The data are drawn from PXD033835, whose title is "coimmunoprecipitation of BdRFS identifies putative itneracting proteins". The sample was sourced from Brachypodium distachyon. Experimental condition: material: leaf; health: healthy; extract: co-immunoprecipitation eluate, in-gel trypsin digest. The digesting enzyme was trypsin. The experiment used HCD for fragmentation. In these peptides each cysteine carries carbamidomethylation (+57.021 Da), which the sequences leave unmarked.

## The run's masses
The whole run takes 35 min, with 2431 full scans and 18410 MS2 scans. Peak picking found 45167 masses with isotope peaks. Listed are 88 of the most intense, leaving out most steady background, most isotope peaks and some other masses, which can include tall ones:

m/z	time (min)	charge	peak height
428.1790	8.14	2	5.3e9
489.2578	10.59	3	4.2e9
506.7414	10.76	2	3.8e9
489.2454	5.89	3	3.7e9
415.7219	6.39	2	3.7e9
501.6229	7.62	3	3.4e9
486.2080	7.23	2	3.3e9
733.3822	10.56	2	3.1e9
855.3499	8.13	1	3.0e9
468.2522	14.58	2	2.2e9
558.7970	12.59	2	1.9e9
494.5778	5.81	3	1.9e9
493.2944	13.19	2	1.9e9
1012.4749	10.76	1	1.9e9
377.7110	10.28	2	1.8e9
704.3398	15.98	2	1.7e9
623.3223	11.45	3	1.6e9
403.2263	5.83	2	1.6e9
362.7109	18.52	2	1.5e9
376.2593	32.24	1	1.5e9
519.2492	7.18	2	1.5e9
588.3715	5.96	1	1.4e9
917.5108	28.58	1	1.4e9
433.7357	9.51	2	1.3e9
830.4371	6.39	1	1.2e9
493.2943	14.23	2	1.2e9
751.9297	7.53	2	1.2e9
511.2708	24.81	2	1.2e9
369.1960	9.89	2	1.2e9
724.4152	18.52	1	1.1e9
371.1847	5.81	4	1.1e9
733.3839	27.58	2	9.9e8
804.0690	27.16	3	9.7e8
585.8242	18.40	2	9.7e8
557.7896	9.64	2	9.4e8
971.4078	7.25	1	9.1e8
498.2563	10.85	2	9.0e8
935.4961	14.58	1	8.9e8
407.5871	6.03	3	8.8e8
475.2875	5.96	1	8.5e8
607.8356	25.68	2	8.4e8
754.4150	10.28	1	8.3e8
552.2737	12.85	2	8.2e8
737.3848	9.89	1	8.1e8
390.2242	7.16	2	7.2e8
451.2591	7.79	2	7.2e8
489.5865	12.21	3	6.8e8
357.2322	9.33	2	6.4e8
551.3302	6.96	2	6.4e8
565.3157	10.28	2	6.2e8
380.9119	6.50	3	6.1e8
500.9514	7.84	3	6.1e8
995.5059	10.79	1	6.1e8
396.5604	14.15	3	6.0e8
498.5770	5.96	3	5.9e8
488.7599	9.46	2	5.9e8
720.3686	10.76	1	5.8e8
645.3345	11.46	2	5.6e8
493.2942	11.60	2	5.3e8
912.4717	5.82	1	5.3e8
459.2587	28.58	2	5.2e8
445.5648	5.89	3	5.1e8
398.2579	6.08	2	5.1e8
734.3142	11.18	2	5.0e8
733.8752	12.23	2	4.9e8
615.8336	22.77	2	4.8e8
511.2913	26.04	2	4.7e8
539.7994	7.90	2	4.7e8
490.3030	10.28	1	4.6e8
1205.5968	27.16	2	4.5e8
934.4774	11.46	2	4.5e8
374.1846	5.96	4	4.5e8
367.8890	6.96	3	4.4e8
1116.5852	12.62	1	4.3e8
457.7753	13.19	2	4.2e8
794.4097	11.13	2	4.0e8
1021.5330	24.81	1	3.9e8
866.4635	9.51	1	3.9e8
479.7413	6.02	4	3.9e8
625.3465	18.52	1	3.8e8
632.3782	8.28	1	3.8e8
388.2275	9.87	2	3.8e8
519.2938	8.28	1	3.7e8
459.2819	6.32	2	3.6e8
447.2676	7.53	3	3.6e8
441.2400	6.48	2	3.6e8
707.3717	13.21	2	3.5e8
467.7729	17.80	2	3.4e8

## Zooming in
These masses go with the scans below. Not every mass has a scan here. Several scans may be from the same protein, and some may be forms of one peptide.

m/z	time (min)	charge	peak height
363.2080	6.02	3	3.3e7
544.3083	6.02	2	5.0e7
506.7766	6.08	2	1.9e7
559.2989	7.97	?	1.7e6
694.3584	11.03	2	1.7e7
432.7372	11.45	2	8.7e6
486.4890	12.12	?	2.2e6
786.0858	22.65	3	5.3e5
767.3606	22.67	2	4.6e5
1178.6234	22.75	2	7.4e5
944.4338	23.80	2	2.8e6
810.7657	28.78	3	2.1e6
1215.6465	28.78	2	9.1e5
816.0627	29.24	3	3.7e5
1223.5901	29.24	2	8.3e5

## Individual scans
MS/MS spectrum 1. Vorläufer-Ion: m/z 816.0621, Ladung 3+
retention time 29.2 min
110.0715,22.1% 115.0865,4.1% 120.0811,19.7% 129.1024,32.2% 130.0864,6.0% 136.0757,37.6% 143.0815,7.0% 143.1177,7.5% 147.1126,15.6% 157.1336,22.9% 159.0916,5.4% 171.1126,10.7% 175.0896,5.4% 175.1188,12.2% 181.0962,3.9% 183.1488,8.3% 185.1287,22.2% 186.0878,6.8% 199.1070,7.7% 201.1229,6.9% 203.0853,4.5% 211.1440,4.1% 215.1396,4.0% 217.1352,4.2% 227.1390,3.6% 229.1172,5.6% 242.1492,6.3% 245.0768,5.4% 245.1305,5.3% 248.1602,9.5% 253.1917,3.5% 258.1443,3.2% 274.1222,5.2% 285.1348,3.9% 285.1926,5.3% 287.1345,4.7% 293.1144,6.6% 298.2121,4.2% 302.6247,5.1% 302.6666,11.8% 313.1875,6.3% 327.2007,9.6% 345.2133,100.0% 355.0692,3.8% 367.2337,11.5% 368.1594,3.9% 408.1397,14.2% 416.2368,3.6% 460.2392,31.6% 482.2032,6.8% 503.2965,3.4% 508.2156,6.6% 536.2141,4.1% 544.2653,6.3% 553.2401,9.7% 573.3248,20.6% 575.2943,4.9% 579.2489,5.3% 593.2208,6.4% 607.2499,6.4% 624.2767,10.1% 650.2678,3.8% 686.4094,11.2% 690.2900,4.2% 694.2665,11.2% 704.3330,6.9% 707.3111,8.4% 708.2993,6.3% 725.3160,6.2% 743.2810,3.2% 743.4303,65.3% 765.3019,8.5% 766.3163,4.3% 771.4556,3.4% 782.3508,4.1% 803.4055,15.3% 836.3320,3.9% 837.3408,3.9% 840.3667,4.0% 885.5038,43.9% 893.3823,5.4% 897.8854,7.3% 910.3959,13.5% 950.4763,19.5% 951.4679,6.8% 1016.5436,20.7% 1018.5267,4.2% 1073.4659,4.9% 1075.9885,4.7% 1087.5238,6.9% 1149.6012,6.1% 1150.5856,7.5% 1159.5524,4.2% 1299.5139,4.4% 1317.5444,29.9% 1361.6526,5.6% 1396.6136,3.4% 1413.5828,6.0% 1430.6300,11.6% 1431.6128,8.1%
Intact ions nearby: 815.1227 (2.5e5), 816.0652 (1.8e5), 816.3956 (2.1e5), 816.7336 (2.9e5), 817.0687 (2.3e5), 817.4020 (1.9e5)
Assigned peaks: 147.1126 -> y1 +K; 248.1602 -> y2 +T; 345.2133 -> y3 +P; 460.2392 -> y4 +D; 573.3248 -> y5 +I; 686.4094 -> y6 +I; 743.4303 -> y7 +G; 885.5038 -> y9 +AA; 1016.5436 -> y10 +M; 368.1594 -> b3 +FGY; 482.2032 -> b4 +N; 553.2401 -> b5 +A; 624.2767 -> b6 +A; 782.3508 -> b8 +TG; 910.3959 -> b9 +Q; 1073.4659 -> b10 +Y; 1317.5444 -> b12 +ED; 1430.6300 -> b13 +L; 129.1024 -> y1-H2O; 130.0864 -> y1-NH3; 327.2007 -> y3-H2O; 536.2141 -> b5-NH3; 607.2499 -> b6-NH3; 707.3111 -> b7-H2O; 708.2993 -> b7-NH3; 893.3823 -> b9-NH3; 1413.5828 -> b13-NH3; 115.0865 -> int. AA-CO; 143.0815 -> int. AA; 143.1177 -> int. GI-CO; 171.1126 -> int. GI; 175.0896 -> int. MA-CO; 181.0962 -> int. PT-H2O; 186.0878 -> int. NA; 199.1070 -> int. PT; 201.1229 -> int. DL-CO; 203.0853 -> int. MA; 217.1352 -> int. LM-CO; 229.1172 -> int. DL; 242.1492 -> int. AGI; 245.0768 -> int. ED; 245.1305 -> int. LM; 274.1222 -> int. MAA; 287.1345 -> int. TGQ; 293.1144 -> int. YE; 313.1875 -> int. AAGI; 408.1397 -> int. YED; 120.0811 -> immonium F; 136.0757 -> immonium Y
ID: FGYNAATGQYEDLMAAGIIDPTK, probability 99%
Protein: RuBisCO large subunit-binding protein subunit beta, chloroplastic (LOC100837414, I1H1D0)

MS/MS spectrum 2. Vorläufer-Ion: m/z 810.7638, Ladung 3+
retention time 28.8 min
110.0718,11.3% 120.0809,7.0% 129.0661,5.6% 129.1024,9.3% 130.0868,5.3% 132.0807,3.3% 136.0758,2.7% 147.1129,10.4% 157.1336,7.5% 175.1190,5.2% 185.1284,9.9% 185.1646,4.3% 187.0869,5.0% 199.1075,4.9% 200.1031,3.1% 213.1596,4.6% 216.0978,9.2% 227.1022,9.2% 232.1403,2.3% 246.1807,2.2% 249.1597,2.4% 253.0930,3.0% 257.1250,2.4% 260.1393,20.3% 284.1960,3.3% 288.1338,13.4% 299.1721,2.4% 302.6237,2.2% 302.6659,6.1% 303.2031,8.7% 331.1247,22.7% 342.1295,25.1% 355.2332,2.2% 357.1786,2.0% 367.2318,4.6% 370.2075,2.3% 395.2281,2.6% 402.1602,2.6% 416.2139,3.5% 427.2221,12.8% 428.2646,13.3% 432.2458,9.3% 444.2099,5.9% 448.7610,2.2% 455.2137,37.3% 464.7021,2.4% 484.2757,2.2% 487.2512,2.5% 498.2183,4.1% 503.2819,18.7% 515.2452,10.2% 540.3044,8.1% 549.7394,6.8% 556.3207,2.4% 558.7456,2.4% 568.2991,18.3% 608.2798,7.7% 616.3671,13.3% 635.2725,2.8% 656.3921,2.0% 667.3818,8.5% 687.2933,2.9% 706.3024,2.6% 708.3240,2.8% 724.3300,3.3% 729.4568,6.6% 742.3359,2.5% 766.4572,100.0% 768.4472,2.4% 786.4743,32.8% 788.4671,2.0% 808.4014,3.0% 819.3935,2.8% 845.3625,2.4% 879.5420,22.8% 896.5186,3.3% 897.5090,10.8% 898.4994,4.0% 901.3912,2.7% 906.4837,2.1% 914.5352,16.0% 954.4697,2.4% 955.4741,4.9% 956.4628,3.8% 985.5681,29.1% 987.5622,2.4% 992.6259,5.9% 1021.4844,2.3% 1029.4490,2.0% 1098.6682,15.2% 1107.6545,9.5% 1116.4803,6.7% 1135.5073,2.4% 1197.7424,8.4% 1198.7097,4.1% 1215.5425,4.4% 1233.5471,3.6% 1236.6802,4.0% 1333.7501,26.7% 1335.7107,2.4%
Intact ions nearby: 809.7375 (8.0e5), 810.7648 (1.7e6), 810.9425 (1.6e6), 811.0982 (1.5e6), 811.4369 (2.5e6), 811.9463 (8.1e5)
Assigned peaks: 147.1129 -> y1 +K; 246.1807 -> y2 +V; 303.2031 -> y3 +G; 432.2458 -> y4 +E; 503.2819 -> y5 +A; 616.3671 -> y6 +I; 729.4568 -> y7 +L; 786.4743 -> y8 +G; 914.5352 -> y9 +Q; 985.5681 -> y10 +A; 216.0978 -> b2 +TN; 331.1247 -> b3 +D; 444.2099 -> b4 +L; 515.2452 -> b5 +A; 687.2933 -> b7 +GD; 845.3625 -> b9 +GT; 1233.5471 -> b13; 129.1024 -> y1-H2O; 130.0868 -> y1-NH3; 896.5186 -> y9-H2O; 897.5090 -> y9-NH3; 448.7610 -> y9-H2O++; 484.2757 -> y10-H2O++; 498.2183 -> b5-NH3; 1029.4490 -> b11-H2O; 1116.4803 -> b12-H2O; 1215.5425 -> b13-H2O; 416.2139 -> a4; 487.2512 -> a5; 257.1250 -> int. AQG; 284.1960 -> int. VLA; 299.1721 -> int. QGL; 355.2332 -> int. GLIA; 357.1786 -> int. DLAG; 370.2075 -> int. LAQG
ID: TNDLAGDGTTTSVVLAQGLIAEGVK, probability 99%
Protein: RuBisCO large subunit-binding protein subunit beta, chloroplastic (LOC100837414, I1H1D0)
Probably mixed in: TWPEDIIPLQPVGR [z=2] - 175.1190 -> y1; 232.1403 -> y2; 288.1338 -> b2; 428.2646 -> y4; 556.3207 -> y5; 742.3359 -> b6; 766.4572 -> y7; 879.5420 -> y8; 992.6259 -> y9; 1107.6545 -> y10; 1333.7501 -> y12

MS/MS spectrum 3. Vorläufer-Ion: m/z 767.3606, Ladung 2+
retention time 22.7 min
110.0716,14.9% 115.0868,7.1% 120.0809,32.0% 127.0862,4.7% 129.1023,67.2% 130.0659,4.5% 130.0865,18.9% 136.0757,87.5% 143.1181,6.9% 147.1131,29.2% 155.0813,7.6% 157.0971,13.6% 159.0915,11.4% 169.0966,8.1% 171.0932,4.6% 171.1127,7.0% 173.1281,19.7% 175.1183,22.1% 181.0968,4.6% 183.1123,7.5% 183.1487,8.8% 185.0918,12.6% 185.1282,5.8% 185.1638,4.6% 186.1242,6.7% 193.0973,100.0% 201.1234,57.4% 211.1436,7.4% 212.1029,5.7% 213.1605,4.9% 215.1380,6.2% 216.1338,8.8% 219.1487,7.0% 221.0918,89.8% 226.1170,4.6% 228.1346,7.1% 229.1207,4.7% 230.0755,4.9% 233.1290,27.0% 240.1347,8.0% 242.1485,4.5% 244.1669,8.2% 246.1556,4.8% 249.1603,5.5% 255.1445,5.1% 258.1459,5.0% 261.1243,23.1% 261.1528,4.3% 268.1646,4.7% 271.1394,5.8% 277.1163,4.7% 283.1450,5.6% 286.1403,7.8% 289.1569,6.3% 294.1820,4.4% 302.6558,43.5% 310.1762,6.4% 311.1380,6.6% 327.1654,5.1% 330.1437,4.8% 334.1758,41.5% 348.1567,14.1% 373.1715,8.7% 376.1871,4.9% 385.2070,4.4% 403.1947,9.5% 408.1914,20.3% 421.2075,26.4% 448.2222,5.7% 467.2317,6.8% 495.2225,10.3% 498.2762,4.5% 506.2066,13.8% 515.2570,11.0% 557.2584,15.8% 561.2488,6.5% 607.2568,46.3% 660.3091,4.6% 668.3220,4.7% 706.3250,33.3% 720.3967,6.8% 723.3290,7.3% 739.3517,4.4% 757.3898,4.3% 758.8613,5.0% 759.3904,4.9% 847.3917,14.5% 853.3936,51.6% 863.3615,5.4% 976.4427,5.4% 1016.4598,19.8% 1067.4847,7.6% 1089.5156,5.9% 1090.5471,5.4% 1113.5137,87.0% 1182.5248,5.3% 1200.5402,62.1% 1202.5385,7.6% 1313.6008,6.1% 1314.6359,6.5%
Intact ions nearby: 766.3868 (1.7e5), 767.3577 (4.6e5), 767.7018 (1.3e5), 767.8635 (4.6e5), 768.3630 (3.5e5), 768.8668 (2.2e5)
Assigned peaks: 147.1131 -> y1 +K; 506.2066 -> y4 +DS(+27.99)E; 607.2568 -> y5 +T; 706.3250 -> y6 +V; 853.3936 -> y7 +F; 1016.4598 -> y8 +Y; 1113.5137 -> y9 +P; 557.2584 -> y9++; 1200.5402 -> y10 +S; 221.0918 -> b2 +GY; 334.1758 -> b3 +I; 421.2075 -> b4 +S; 129.1023 -> y1-H2O; 130.0865 -> y1-NH3; 258.1459 -> y2-H2O; 373.1715 -> y3-H2O; 1182.5248 -> y10-H2O; 403.1947 -> b4-H2O; 193.0973 -> a2; 157.0971 -> int. SP-CO; 173.1281 -> int. IS-CO; 183.1123 -> int. IS-H2O; 185.0918 -> int. SP; 201.1234 -> int. IS; 233.1290 -> int. PY-CO; 261.1243 -> int. PY; 283.1450 -> int. YF-CO; 311.1380 -> int. YF; 330.1437 -> int. SPY-H2O; 348.1567 -> int. SPY; 408.1914 -> int. PYF; 495.2225 -> int. SPYF; 120.0809 -> immonium F; 136.0757 -> immonium Y
ID: GYISPYFVTDS(+27.99)EK, probability 85%; another sequence or form, probability 15%
Protein: RuBisCO large subunit-binding protein subunit beta, chloroplastic (LOC100837414, I1H1D0)

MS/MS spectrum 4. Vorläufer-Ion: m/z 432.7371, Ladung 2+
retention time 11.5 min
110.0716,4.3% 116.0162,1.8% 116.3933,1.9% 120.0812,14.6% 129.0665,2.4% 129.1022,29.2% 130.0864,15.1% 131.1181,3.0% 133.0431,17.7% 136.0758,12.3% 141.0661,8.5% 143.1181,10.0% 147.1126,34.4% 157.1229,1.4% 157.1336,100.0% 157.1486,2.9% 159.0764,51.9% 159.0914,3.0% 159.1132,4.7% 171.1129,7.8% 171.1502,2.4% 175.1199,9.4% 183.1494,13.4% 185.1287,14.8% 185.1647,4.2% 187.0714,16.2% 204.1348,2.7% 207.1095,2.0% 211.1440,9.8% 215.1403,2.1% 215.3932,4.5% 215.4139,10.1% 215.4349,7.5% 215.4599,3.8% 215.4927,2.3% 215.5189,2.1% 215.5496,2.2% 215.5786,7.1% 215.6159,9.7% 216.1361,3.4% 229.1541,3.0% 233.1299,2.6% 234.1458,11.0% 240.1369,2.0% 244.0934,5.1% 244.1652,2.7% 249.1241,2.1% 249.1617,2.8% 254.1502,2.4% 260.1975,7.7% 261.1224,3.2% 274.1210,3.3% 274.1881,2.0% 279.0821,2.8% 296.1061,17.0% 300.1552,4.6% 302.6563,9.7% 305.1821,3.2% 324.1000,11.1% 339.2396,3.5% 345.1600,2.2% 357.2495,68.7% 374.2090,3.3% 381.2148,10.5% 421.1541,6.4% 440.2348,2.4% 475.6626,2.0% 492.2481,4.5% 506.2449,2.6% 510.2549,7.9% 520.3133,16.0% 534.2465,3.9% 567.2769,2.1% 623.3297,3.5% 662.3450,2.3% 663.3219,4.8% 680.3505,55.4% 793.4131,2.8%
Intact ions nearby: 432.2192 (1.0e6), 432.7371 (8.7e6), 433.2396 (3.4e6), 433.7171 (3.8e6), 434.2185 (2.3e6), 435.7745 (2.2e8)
Assigned peaks: 147.1126 -> y1 +K; 260.1975 -> y2 +L; 357.2495 -> y3 +P; 520.3133 -> y4 +Y; 680.3505 -> y5 +C; 185.1287 -> b2 +AL; 345.1600 -> b3 +C; 129.1022 -> y1-H2O; 130.0864 -> y1-NH3; 339.2396 -> y3-H2O; 663.3219 -> y5-NH3; 157.1336 -> a2; 183.1494 -> int. PL-CO; 211.1440 -> int. PL; 233.1299 -> int. YP-CO; 261.1224 -> int. YP; 274.1210 -> int. LC; 296.1061 -> int. CY-CO; 324.1000 -> int. CY; 374.2090 -> int. YPL; 421.1541 -> int. CYP; 133.0431 -> immonium C(cam); 136.0758 -> immonium Y
ID: ALCYPLK, probability 99%
Protein: RuBisCO large subunit-binding protein subunit beta, chloroplastic (LOC100837414, I1H1D0)

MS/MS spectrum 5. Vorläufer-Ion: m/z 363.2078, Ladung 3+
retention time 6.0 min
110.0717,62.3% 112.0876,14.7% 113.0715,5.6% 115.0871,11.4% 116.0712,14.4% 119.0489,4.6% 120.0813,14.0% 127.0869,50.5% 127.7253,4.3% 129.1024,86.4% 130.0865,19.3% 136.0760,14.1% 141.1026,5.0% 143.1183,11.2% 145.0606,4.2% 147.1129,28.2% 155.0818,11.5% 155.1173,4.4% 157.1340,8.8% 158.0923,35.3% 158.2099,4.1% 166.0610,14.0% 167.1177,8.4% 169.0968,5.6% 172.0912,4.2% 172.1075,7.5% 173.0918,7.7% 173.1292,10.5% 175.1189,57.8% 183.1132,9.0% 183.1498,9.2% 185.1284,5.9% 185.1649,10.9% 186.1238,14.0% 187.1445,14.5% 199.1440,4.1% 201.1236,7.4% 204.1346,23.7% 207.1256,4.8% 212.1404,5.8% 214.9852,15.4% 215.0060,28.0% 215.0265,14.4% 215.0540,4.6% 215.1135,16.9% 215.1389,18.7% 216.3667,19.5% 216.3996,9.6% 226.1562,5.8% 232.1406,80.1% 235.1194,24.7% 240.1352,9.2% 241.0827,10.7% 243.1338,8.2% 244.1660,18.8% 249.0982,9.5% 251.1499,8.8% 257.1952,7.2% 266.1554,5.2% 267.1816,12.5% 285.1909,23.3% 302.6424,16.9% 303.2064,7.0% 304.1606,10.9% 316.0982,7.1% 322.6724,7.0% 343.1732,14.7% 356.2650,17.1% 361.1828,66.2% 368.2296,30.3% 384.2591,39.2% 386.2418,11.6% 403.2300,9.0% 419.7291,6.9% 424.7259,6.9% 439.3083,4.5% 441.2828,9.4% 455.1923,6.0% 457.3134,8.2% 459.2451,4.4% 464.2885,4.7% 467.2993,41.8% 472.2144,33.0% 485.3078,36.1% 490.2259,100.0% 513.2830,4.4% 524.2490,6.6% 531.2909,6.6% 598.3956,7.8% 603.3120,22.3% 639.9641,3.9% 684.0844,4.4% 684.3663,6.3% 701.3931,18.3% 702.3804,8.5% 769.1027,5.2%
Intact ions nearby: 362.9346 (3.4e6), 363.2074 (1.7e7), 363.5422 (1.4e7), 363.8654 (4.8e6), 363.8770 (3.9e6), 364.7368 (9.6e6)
Assigned peaks: 175.1189 -> y1 +R; 232.1406 -> y2 +G; 361.1828 -> y3 +E; 490.2259 -> y4 +E; 603.3120 -> y5 +L; 186.1238 -> b2 +KG; 285.1909 -> b3 +V; 384.2591 -> b4 +V; 485.3078 -> b5 +T; 598.3956 -> b6 +L; 158.0923 -> y1-NH3; 215.1135 -> y2-NH3; 343.1732 -> y3-H2O; 172.0912 -> y3-H2O++; 472.2144 -> y4-H2O; 169.0968 -> b2-NH3; 267.1816 -> b3-H2O; 467.2993 -> b5-H2O; 257.1952 -> a3; 356.2650 -> a4; 457.3134 -> a5; 112.0876 -> immonium R-NH3
ID: KGVVTLEEGR, probability 99%
Protein: RuBisCO large subunit-binding protein subunit beta, chloroplastic (LOC100837414, I1H1D0)

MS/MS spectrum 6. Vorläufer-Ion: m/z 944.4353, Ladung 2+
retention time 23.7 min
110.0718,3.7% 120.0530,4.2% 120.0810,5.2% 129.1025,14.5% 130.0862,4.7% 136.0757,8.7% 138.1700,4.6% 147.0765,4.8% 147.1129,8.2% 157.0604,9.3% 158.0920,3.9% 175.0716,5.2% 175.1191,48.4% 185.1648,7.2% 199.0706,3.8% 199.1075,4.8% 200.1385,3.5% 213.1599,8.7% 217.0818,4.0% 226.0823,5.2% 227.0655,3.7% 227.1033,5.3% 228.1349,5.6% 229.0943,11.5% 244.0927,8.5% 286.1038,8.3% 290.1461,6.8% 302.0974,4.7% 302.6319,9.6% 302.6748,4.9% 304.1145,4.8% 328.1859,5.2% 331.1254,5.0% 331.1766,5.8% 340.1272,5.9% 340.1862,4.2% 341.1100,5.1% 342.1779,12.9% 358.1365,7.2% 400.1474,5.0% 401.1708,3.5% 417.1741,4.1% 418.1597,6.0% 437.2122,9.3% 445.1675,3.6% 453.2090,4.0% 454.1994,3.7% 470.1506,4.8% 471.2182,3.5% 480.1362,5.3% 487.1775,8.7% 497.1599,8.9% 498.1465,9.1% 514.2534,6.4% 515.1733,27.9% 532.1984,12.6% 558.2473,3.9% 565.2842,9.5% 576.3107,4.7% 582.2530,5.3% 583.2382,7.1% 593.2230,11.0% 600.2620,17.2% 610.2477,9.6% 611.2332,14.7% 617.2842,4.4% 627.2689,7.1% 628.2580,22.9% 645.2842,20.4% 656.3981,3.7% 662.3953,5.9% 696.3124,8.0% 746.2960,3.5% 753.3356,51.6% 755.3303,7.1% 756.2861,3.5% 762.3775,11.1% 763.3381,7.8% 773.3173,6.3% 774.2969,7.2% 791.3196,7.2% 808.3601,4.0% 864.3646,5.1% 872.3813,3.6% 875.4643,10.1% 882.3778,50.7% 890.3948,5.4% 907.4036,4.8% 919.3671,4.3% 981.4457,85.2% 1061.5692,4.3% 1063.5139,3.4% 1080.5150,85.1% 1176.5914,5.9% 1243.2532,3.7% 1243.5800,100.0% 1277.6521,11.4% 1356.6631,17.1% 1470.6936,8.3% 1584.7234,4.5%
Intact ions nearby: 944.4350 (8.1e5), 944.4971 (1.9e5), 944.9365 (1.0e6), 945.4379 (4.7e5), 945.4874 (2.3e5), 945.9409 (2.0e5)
Assigned peaks: 175.1191 -> y1 +R; 290.1461 -> y2 +D; 437.2122 -> y3 +F; 696.3124 -> y5 +MQ; 753.3356 -> y6 +G; 882.3778 -> y7 +E; 981.4457 -> y8 +V; 1080.5150 -> y9 +V; 1243.5800 -> y10 +Y; 1356.6631 -> y11 +L; 1470.6936 -> y12 +N; 175.0716 -> b2 +SS; 304.1145 -> b3 +E; 418.1597 -> b4 +N; 532.1984 -> b5 +N; 645.2842 -> b6 +L; 158.0920 -> y1-NH3; 864.3646 -> y7-H2O; 157.0604 -> b2-H2O; 286.1038 -> b3-H2O; 400.1474 -> b4-H2O; 515.1733 -> b5-NH3; 627.2689 -> b6-H2O; 628.2580 -> b6-NH3; 791.3196 -> b7-NH3; 890.3948 -> b8-NH3; 147.0765 -> a2; 199.0706 -> int. SE-H2O; 200.1385 -> int. NL-CO; 217.0818 -> int. SE; 226.0823 -> int. EN-H2O; 228.1349 -> int. NL; 229.0943 -> int. NN; 244.0927 -> int. EN; 328.1859 -> int. VVE; 331.1254 -> int. SEN; 340.1272 -> int. ENN-H2O; 342.1779 -> int. NNL; 358.1365 -> int. ENN; 445.1675 -> int. SENN; 471.2182 -> int. ENNL; 120.0810 -> immonium F; 136.0757 -> immonium Y
ID: SSENNLYVVEGMQFDR, probability 99%
Protein: RuBisCO large subunit-binding protein subunit beta, chloroplastic (LOC100837414, I1H1D0)

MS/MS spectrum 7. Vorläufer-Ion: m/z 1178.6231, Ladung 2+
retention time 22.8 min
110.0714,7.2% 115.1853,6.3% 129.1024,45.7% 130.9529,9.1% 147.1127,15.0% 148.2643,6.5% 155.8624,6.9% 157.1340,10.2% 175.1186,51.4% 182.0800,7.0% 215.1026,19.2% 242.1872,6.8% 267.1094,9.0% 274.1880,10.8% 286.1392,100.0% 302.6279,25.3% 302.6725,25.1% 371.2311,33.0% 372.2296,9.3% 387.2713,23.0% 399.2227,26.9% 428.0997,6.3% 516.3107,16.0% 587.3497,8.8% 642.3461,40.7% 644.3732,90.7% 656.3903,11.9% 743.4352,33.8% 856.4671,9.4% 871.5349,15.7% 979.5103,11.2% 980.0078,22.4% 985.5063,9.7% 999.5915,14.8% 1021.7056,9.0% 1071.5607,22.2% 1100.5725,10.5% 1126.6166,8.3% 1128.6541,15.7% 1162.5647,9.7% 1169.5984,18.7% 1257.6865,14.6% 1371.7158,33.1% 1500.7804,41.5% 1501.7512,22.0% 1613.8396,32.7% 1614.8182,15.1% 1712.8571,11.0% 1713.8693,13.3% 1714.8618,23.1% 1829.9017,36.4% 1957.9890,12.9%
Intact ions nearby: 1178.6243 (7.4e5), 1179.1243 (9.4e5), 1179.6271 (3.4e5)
Assigned peaks: 175.1186 -> y1 +R; 274.1880 -> y2 +V; 387.2713 -> y3 +I; 516.3107 -> y4 +E; 587.3497 -> y5 +A; 644.3732 -> y6 +G; 743.4352 -> y7 +V; 871.5349 -> y8 +K; 999.5915 -> y9 +Q; 1128.6541 -> y10 +E; 1257.6865 -> y11 +E; 1371.7158 -> y12 +N; 1500.7804 -> y13 +E; 1613.8396 -> y14 +L; 1829.9017 -> y16 +DT; 1957.9890 -> y17 +K; 979.5103 -> y17++; 1071.5607 -> y19++ +AI; 215.1026 -> b2 +VD; 286.1392 -> b3 +A; 399.2227 -> b4 +I; 642.3461 -> b6 +KD; 856.4671 -> b8 +TL; 985.5063 -> b9 +E; 1712.8571 -> b15; 371.2311 -> a4; 1169.5984 -> prec-H2O++; 242.1872 -> int. IK; 980.0078 -> y17++ iso1; 1713.8693 -> b15 iso1; 1714.8618 -> b15 iso2
ID: VDAIKDTLENEEQKVGAEIVR, probability 99%
Protein: RuBisCO large subunit-binding protein subunit beta, chloroplastic (LOC100837414, I1H1D0)

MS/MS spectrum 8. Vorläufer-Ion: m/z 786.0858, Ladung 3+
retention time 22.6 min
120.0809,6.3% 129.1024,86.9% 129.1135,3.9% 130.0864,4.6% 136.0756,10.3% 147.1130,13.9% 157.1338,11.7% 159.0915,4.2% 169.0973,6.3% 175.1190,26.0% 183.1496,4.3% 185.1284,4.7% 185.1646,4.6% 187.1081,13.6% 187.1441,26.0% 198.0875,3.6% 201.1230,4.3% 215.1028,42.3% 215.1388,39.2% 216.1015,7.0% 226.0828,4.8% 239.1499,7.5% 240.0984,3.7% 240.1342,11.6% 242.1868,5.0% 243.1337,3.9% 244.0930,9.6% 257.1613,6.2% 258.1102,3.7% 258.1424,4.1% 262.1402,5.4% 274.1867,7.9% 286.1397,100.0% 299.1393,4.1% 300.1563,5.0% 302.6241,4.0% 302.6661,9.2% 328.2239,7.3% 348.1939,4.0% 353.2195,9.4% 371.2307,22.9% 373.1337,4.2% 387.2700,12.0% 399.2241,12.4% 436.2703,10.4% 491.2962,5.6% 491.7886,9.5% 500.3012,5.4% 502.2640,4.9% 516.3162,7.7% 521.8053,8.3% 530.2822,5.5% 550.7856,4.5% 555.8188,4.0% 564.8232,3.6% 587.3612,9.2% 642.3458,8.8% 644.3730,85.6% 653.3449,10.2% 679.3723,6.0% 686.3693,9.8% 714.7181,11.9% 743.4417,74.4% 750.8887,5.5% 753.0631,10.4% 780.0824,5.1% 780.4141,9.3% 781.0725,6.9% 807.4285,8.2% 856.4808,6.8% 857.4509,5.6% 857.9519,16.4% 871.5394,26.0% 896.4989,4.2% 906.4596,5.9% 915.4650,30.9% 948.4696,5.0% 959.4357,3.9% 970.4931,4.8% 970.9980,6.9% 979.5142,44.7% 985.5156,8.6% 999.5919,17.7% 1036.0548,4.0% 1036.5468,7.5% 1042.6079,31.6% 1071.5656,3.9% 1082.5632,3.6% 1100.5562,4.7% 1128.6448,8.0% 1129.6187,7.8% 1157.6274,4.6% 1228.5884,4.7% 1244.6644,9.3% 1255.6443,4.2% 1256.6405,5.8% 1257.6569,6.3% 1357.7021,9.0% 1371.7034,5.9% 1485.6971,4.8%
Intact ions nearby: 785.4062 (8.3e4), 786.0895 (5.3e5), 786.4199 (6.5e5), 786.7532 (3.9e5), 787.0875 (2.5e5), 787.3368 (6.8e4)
The same neutral mass as scan 7, at another charge and at about the same time. Recurring here: that scan's y6, y7, y8, y9, y10, y12, y17++ and y19++.
Assigned peaks: 175.1190 -> y1 +R; 274.1867 -> y2 +V; 387.2700 -> y3 +I; 516.3162 -> y4 +E; 587.3612 -> y5 +A; 644.3730 -> y6 +G; 743.4417 -> y7 +V; 871.5394 -> y8 +K; 436.2703 -> y8++; 999.5919 -> y9 +Q; 500.3012 -> y9++; 1128.6448 -> y10 +E; 564.8232 -> y10++; 1257.6569 -> y11 +E; 1371.7034 -> y12 +N; 686.3693 -> y12++; 750.8887 -> y13++ +E; 807.4285 -> y14++ +L; 857.9519 -> y15++ +T; 915.4650 -> y16++ +D; 979.5142 -> y17++ +K; 1036.0548 -> y18++ +I; 1071.5656 -> y19++ +A; 714.7181 -> y19+++; 753.0631 -> y20+++ +D; 215.1028 -> b2 +VD; 286.1397 -> b3 +A; 399.2241 -> b4 +I; 642.3458 -> b6 +KD; 856.4808 -> b8 +TL; 985.5156 -> b9 +E; 1228.5884 -> b11 +NE; 1485.6971 -> b13 +EQ; 257.1613 -> y2-NH3; 491.2962 -> y9-H2O++; 491.7886 -> y9-NH3++; 555.8188 -> y10-H2O++; 906.4596 -> y16-H2O++; 970.4931 -> y17-H2O++; 970.9980 -> y17-NH3++; 1082.5632 -> b20-H2O++; 187.1081 -> a2; 258.1424 -> a3; 371.2307 -> a4; 780.0824 -> prec-H2O+++; 780.4141 -> prec-NH3+++; 157.1338 -> int. AI-CO; 185.1284 -> int. AI; 187.1441 -> int. TL-CO; 215.1388 -> int. TL; 226.0828 -> int. EN-H2O; 240.0984 -> int. EQ-H2O; 242.1868 -> int. IK; 243.1337 -> int. LE; 244.0930 -> int. EN; 258.1102 -> int. EQ; 300.1563 -> int. DAI; 373.1337 -> int. ENE; 129.1135 -> immonium R
ID: VDAIKDTLENEEQKVGAEIVR, probability 99%
Protein: RuBisCO large subunit-binding protein subunit beta, chloroplastic (LOC100837414, I1H1D0)

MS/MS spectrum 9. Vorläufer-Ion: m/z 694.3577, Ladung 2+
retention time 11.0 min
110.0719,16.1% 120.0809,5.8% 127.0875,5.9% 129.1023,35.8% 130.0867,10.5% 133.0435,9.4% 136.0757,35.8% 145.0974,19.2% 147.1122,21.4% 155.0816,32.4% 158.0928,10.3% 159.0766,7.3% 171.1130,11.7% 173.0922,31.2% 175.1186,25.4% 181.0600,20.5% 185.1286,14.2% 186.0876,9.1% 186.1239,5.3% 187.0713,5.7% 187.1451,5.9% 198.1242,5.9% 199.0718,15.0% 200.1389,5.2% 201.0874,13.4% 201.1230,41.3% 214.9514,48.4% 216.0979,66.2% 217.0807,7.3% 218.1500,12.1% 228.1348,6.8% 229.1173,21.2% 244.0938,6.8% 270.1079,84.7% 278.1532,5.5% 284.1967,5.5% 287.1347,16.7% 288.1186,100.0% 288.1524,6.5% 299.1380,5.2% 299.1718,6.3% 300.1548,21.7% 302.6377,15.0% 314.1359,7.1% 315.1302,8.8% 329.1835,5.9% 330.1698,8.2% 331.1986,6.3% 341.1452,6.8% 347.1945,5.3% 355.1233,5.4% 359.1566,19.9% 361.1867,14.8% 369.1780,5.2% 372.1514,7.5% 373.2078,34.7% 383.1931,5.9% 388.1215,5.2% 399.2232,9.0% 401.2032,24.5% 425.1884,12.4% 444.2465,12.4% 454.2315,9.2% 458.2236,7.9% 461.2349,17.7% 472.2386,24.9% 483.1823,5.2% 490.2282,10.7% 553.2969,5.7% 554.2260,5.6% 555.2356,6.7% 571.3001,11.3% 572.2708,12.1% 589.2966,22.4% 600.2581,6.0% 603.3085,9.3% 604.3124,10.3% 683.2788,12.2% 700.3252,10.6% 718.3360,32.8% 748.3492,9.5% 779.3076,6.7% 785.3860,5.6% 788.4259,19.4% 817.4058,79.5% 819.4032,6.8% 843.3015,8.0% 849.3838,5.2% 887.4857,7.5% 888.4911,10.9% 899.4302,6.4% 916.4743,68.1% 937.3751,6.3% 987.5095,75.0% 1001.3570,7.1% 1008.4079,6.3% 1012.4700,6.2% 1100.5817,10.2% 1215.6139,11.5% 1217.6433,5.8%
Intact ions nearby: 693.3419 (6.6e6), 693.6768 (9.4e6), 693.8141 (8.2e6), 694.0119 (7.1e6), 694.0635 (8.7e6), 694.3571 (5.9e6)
Assigned peaks: no ion series assigned
ID: unknown

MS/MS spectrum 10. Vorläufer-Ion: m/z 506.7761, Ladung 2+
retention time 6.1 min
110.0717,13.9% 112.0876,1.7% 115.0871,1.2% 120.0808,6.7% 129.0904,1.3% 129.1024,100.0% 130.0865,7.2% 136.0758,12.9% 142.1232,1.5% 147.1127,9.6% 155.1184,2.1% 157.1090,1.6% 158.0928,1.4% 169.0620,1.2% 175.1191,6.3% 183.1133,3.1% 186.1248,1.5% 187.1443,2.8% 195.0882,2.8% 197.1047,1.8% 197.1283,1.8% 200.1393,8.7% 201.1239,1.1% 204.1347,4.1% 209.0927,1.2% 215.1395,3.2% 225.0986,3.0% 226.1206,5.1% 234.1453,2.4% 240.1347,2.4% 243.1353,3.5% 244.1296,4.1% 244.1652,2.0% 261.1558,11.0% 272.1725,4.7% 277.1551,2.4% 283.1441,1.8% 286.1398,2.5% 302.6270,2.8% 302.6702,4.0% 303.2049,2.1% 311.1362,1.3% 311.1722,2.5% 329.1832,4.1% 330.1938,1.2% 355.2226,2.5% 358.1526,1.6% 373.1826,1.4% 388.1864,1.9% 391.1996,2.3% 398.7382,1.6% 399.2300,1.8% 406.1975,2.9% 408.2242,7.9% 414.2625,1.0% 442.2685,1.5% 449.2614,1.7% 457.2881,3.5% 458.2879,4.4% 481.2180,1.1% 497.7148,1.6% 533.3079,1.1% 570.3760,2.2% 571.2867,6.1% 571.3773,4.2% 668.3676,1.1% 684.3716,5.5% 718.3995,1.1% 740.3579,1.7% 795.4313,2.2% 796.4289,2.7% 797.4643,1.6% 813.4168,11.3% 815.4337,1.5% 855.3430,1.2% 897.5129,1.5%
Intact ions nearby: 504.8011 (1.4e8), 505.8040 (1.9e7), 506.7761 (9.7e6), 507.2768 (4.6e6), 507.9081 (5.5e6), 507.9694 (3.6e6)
Assigned peaks: 147.1127 -> y1 +K; 261.1558 -> y2 +N; 408.2242 -> y3 +F; 571.2867 -> y4 +Y; 684.3716 -> y5 +L; 813.4168 -> y6 +E; 200.1393 -> b2 +AK; 329.1832 -> b3 +E; 442.2685 -> b4 +L; 129.1024 -> y1-H2O; 130.0865 -> y1-NH3; 244.1296 -> y2-NH3; 391.1996 -> y3-NH3; 183.1133 -> b2-NH3; 311.1722 -> b3-H2O; 388.1864 -> int. ELY-H2O; 406.1975 -> int. ELY; 120.0808 -> immonium F; 136.0758 -> immonium Y
ID: AKELYFNK, probability 99%
Protein: RuBisCO large subunit-binding protein subunit beta, chloroplastic (LOC100837414, I1H1D0)

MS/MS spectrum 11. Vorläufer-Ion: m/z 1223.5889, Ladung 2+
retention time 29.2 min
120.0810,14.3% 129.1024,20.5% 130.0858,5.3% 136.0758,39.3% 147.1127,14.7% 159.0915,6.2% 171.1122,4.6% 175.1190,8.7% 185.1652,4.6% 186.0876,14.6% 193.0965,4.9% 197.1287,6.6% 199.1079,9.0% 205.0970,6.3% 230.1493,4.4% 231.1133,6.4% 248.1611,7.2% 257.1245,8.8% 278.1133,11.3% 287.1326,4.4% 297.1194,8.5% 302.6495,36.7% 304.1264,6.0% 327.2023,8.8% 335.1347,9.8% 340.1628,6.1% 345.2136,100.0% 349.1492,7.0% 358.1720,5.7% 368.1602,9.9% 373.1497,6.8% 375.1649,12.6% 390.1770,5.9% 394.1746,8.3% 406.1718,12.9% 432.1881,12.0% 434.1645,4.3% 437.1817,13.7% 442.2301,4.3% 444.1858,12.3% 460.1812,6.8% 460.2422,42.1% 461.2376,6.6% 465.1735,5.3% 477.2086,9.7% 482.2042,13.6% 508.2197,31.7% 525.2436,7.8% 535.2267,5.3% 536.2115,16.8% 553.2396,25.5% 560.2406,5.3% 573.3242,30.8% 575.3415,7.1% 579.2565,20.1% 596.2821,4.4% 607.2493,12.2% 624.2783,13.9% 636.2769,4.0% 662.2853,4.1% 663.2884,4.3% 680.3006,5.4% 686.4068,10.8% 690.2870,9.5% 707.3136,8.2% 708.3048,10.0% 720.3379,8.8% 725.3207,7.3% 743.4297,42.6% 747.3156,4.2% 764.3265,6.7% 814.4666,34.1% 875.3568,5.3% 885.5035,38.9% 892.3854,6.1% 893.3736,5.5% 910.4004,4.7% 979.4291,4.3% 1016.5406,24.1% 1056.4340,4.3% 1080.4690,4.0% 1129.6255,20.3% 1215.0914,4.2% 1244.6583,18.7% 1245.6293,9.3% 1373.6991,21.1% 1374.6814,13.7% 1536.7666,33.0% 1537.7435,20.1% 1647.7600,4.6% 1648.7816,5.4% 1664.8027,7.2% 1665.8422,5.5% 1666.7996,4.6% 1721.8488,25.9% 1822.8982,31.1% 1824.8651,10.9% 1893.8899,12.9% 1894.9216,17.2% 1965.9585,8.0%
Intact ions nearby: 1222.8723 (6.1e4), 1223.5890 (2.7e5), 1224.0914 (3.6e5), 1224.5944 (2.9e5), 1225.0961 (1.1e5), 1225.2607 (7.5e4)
The same neutral mass as scan 1, in a different charge state and at about the same time. Shared peaks include scan 1's y2, y3, y4, y5, y6, y7, y9 and y10.
Assigned peaks: 147.1127 -> y1 +K; 248.1611 -> y2 +T; 345.2136 -> y3 +P; 460.2422 -> y4 +D; 573.3242 -> y5 +I; 686.4068 -> y6 +I; 743.4297 -> y7 +G; 814.4666 -> y8 +A; 885.5035 -> y9 +A; 1016.5406 -> y10 +M; 1129.6255 -> y11 +L; 1244.6583 -> y12 +D; 1373.6991 -> y13 +E; 1536.7666 -> y14 +Y; 1664.8027 -> y15 +Q; 1721.8488 -> y16 +G; 1822.8982 -> y17 +T; 205.0970 -> b2 +FG; 368.1602 -> b3 +Y; 482.2042 -> b4 +N; 553.2396 -> b5 +A; 624.2783 -> b6 +A; 725.3207 -> b7 +T; 910.4004 -> b9 +GQ; 129.1024 -> y1-H2O; 130.0858 -> y1-NH3; 230.1493 -> y2-H2O; 327.2023 -> y3-H2O; 442.2301 -> y4-H2O; 465.1735 -> b4-NH3; 535.2267 -> b5-H2O; 536.2115 -> b5-NH3; 607.2493 -> b6-NH3; 707.3136 -> b7-H2O; 708.3048 -> b7-NH3; 764.3265 -> b8-H2O; 892.3854 -> b9-H2O; 893.3736 -> b9-NH3; 1056.4340 -> b10-NH3; 340.1628 -> a3; 525.2436 -> a5; 596.2821 -> a6; 171.1122 -> int. GI; 186.0876 -> int. NA; 199.1079 -> int. PT; 257.1245 -> int. NAA; 278.1133 -> int. YN; 287.1326 -> int. TGQ; 335.1347 -> int. GYN; 349.1492 -> int. YNA; 358.1720 -> int. NAAT; 406.1718 -> int. GYNA; 120.0810 -> immonium F; 136.0758 -> immonium Y
ID: FGYNAATGQYEDLMAAGIIDPTK, probability 99%
Protein: RuBisCO large subunit-binding protein subunit beta, chloroplastic (LOC100837414, I1H1D0)

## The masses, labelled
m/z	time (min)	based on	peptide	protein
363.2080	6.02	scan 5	KGVVTLEEGR	RuBisCO large subunit-binding protein subunit beta, chloroplastic (I1H1D0)
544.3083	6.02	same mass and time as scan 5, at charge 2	KGVVTLEEGR	RuBisCO large subunit-binding protein subunit beta, chloroplastic (I1H1D0)
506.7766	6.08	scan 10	AKELYFNK	RuBisCO large subunit-binding protein subunit beta, chloroplastic (I1H1D0)
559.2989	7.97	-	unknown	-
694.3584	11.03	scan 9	unknown	-
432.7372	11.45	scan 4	ALCYPLK	RuBisCO large subunit-binding protein subunit beta, chloroplastic (I1H1D0)
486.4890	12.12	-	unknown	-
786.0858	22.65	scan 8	VDAIKDTLENEEQKVGAEIVR	RuBisCO large subunit-binding protein subunit beta, chloroplastic (I1H1D0)
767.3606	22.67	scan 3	GYISPYFVTDS(+27.99)EK	RuBisCO large subunit-binding protein subunit beta, chloroplastic (I1H1D0)
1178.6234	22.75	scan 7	VDAIKDTLENEEQKVGAEIVR	RuBisCO large subunit-binding protein subunit beta, chloroplastic (I1H1D0)
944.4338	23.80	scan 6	SSENNLYVVEGMQFDR	RuBisCO large subunit-binding protein subunit beta, chloroplastic (I1H1D0)
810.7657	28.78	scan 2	TNDLAGDGTTTSVVLAQGLIAEGVK	RuBisCO large subunit-binding protein subunit beta, chloroplastic (I1H1D0)
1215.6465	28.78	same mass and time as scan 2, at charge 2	TNDLAGDGTTTSVVLAQGLIAEGVK	RuBisCO large subunit-binding protein subunit beta, chloroplastic (I1H1D0)
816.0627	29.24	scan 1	FGYNAATGQYEDLMAAGIIDPTK	RuBisCO large subunit-binding protein subunit beta, chloroplastic (I1H1D0)
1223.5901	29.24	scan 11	FGYNAATGQYEDLMAAGIIDPTK	RuBisCO large subunit-binding protein subunit beta, chloroplastic (I1H1D0)

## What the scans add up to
- Scans 1, 2, 3, 4, 5, 6, 7, 8, 10 and 11: 8 peptides of RuBisCO large subunit-binding protein subunit beta, chloroplastic (LOC100837414, I1H1D0). These scans cover residues 55-62, 135-159, 225-263, 479-499, 501-507 and 532-554 of its 599 residues.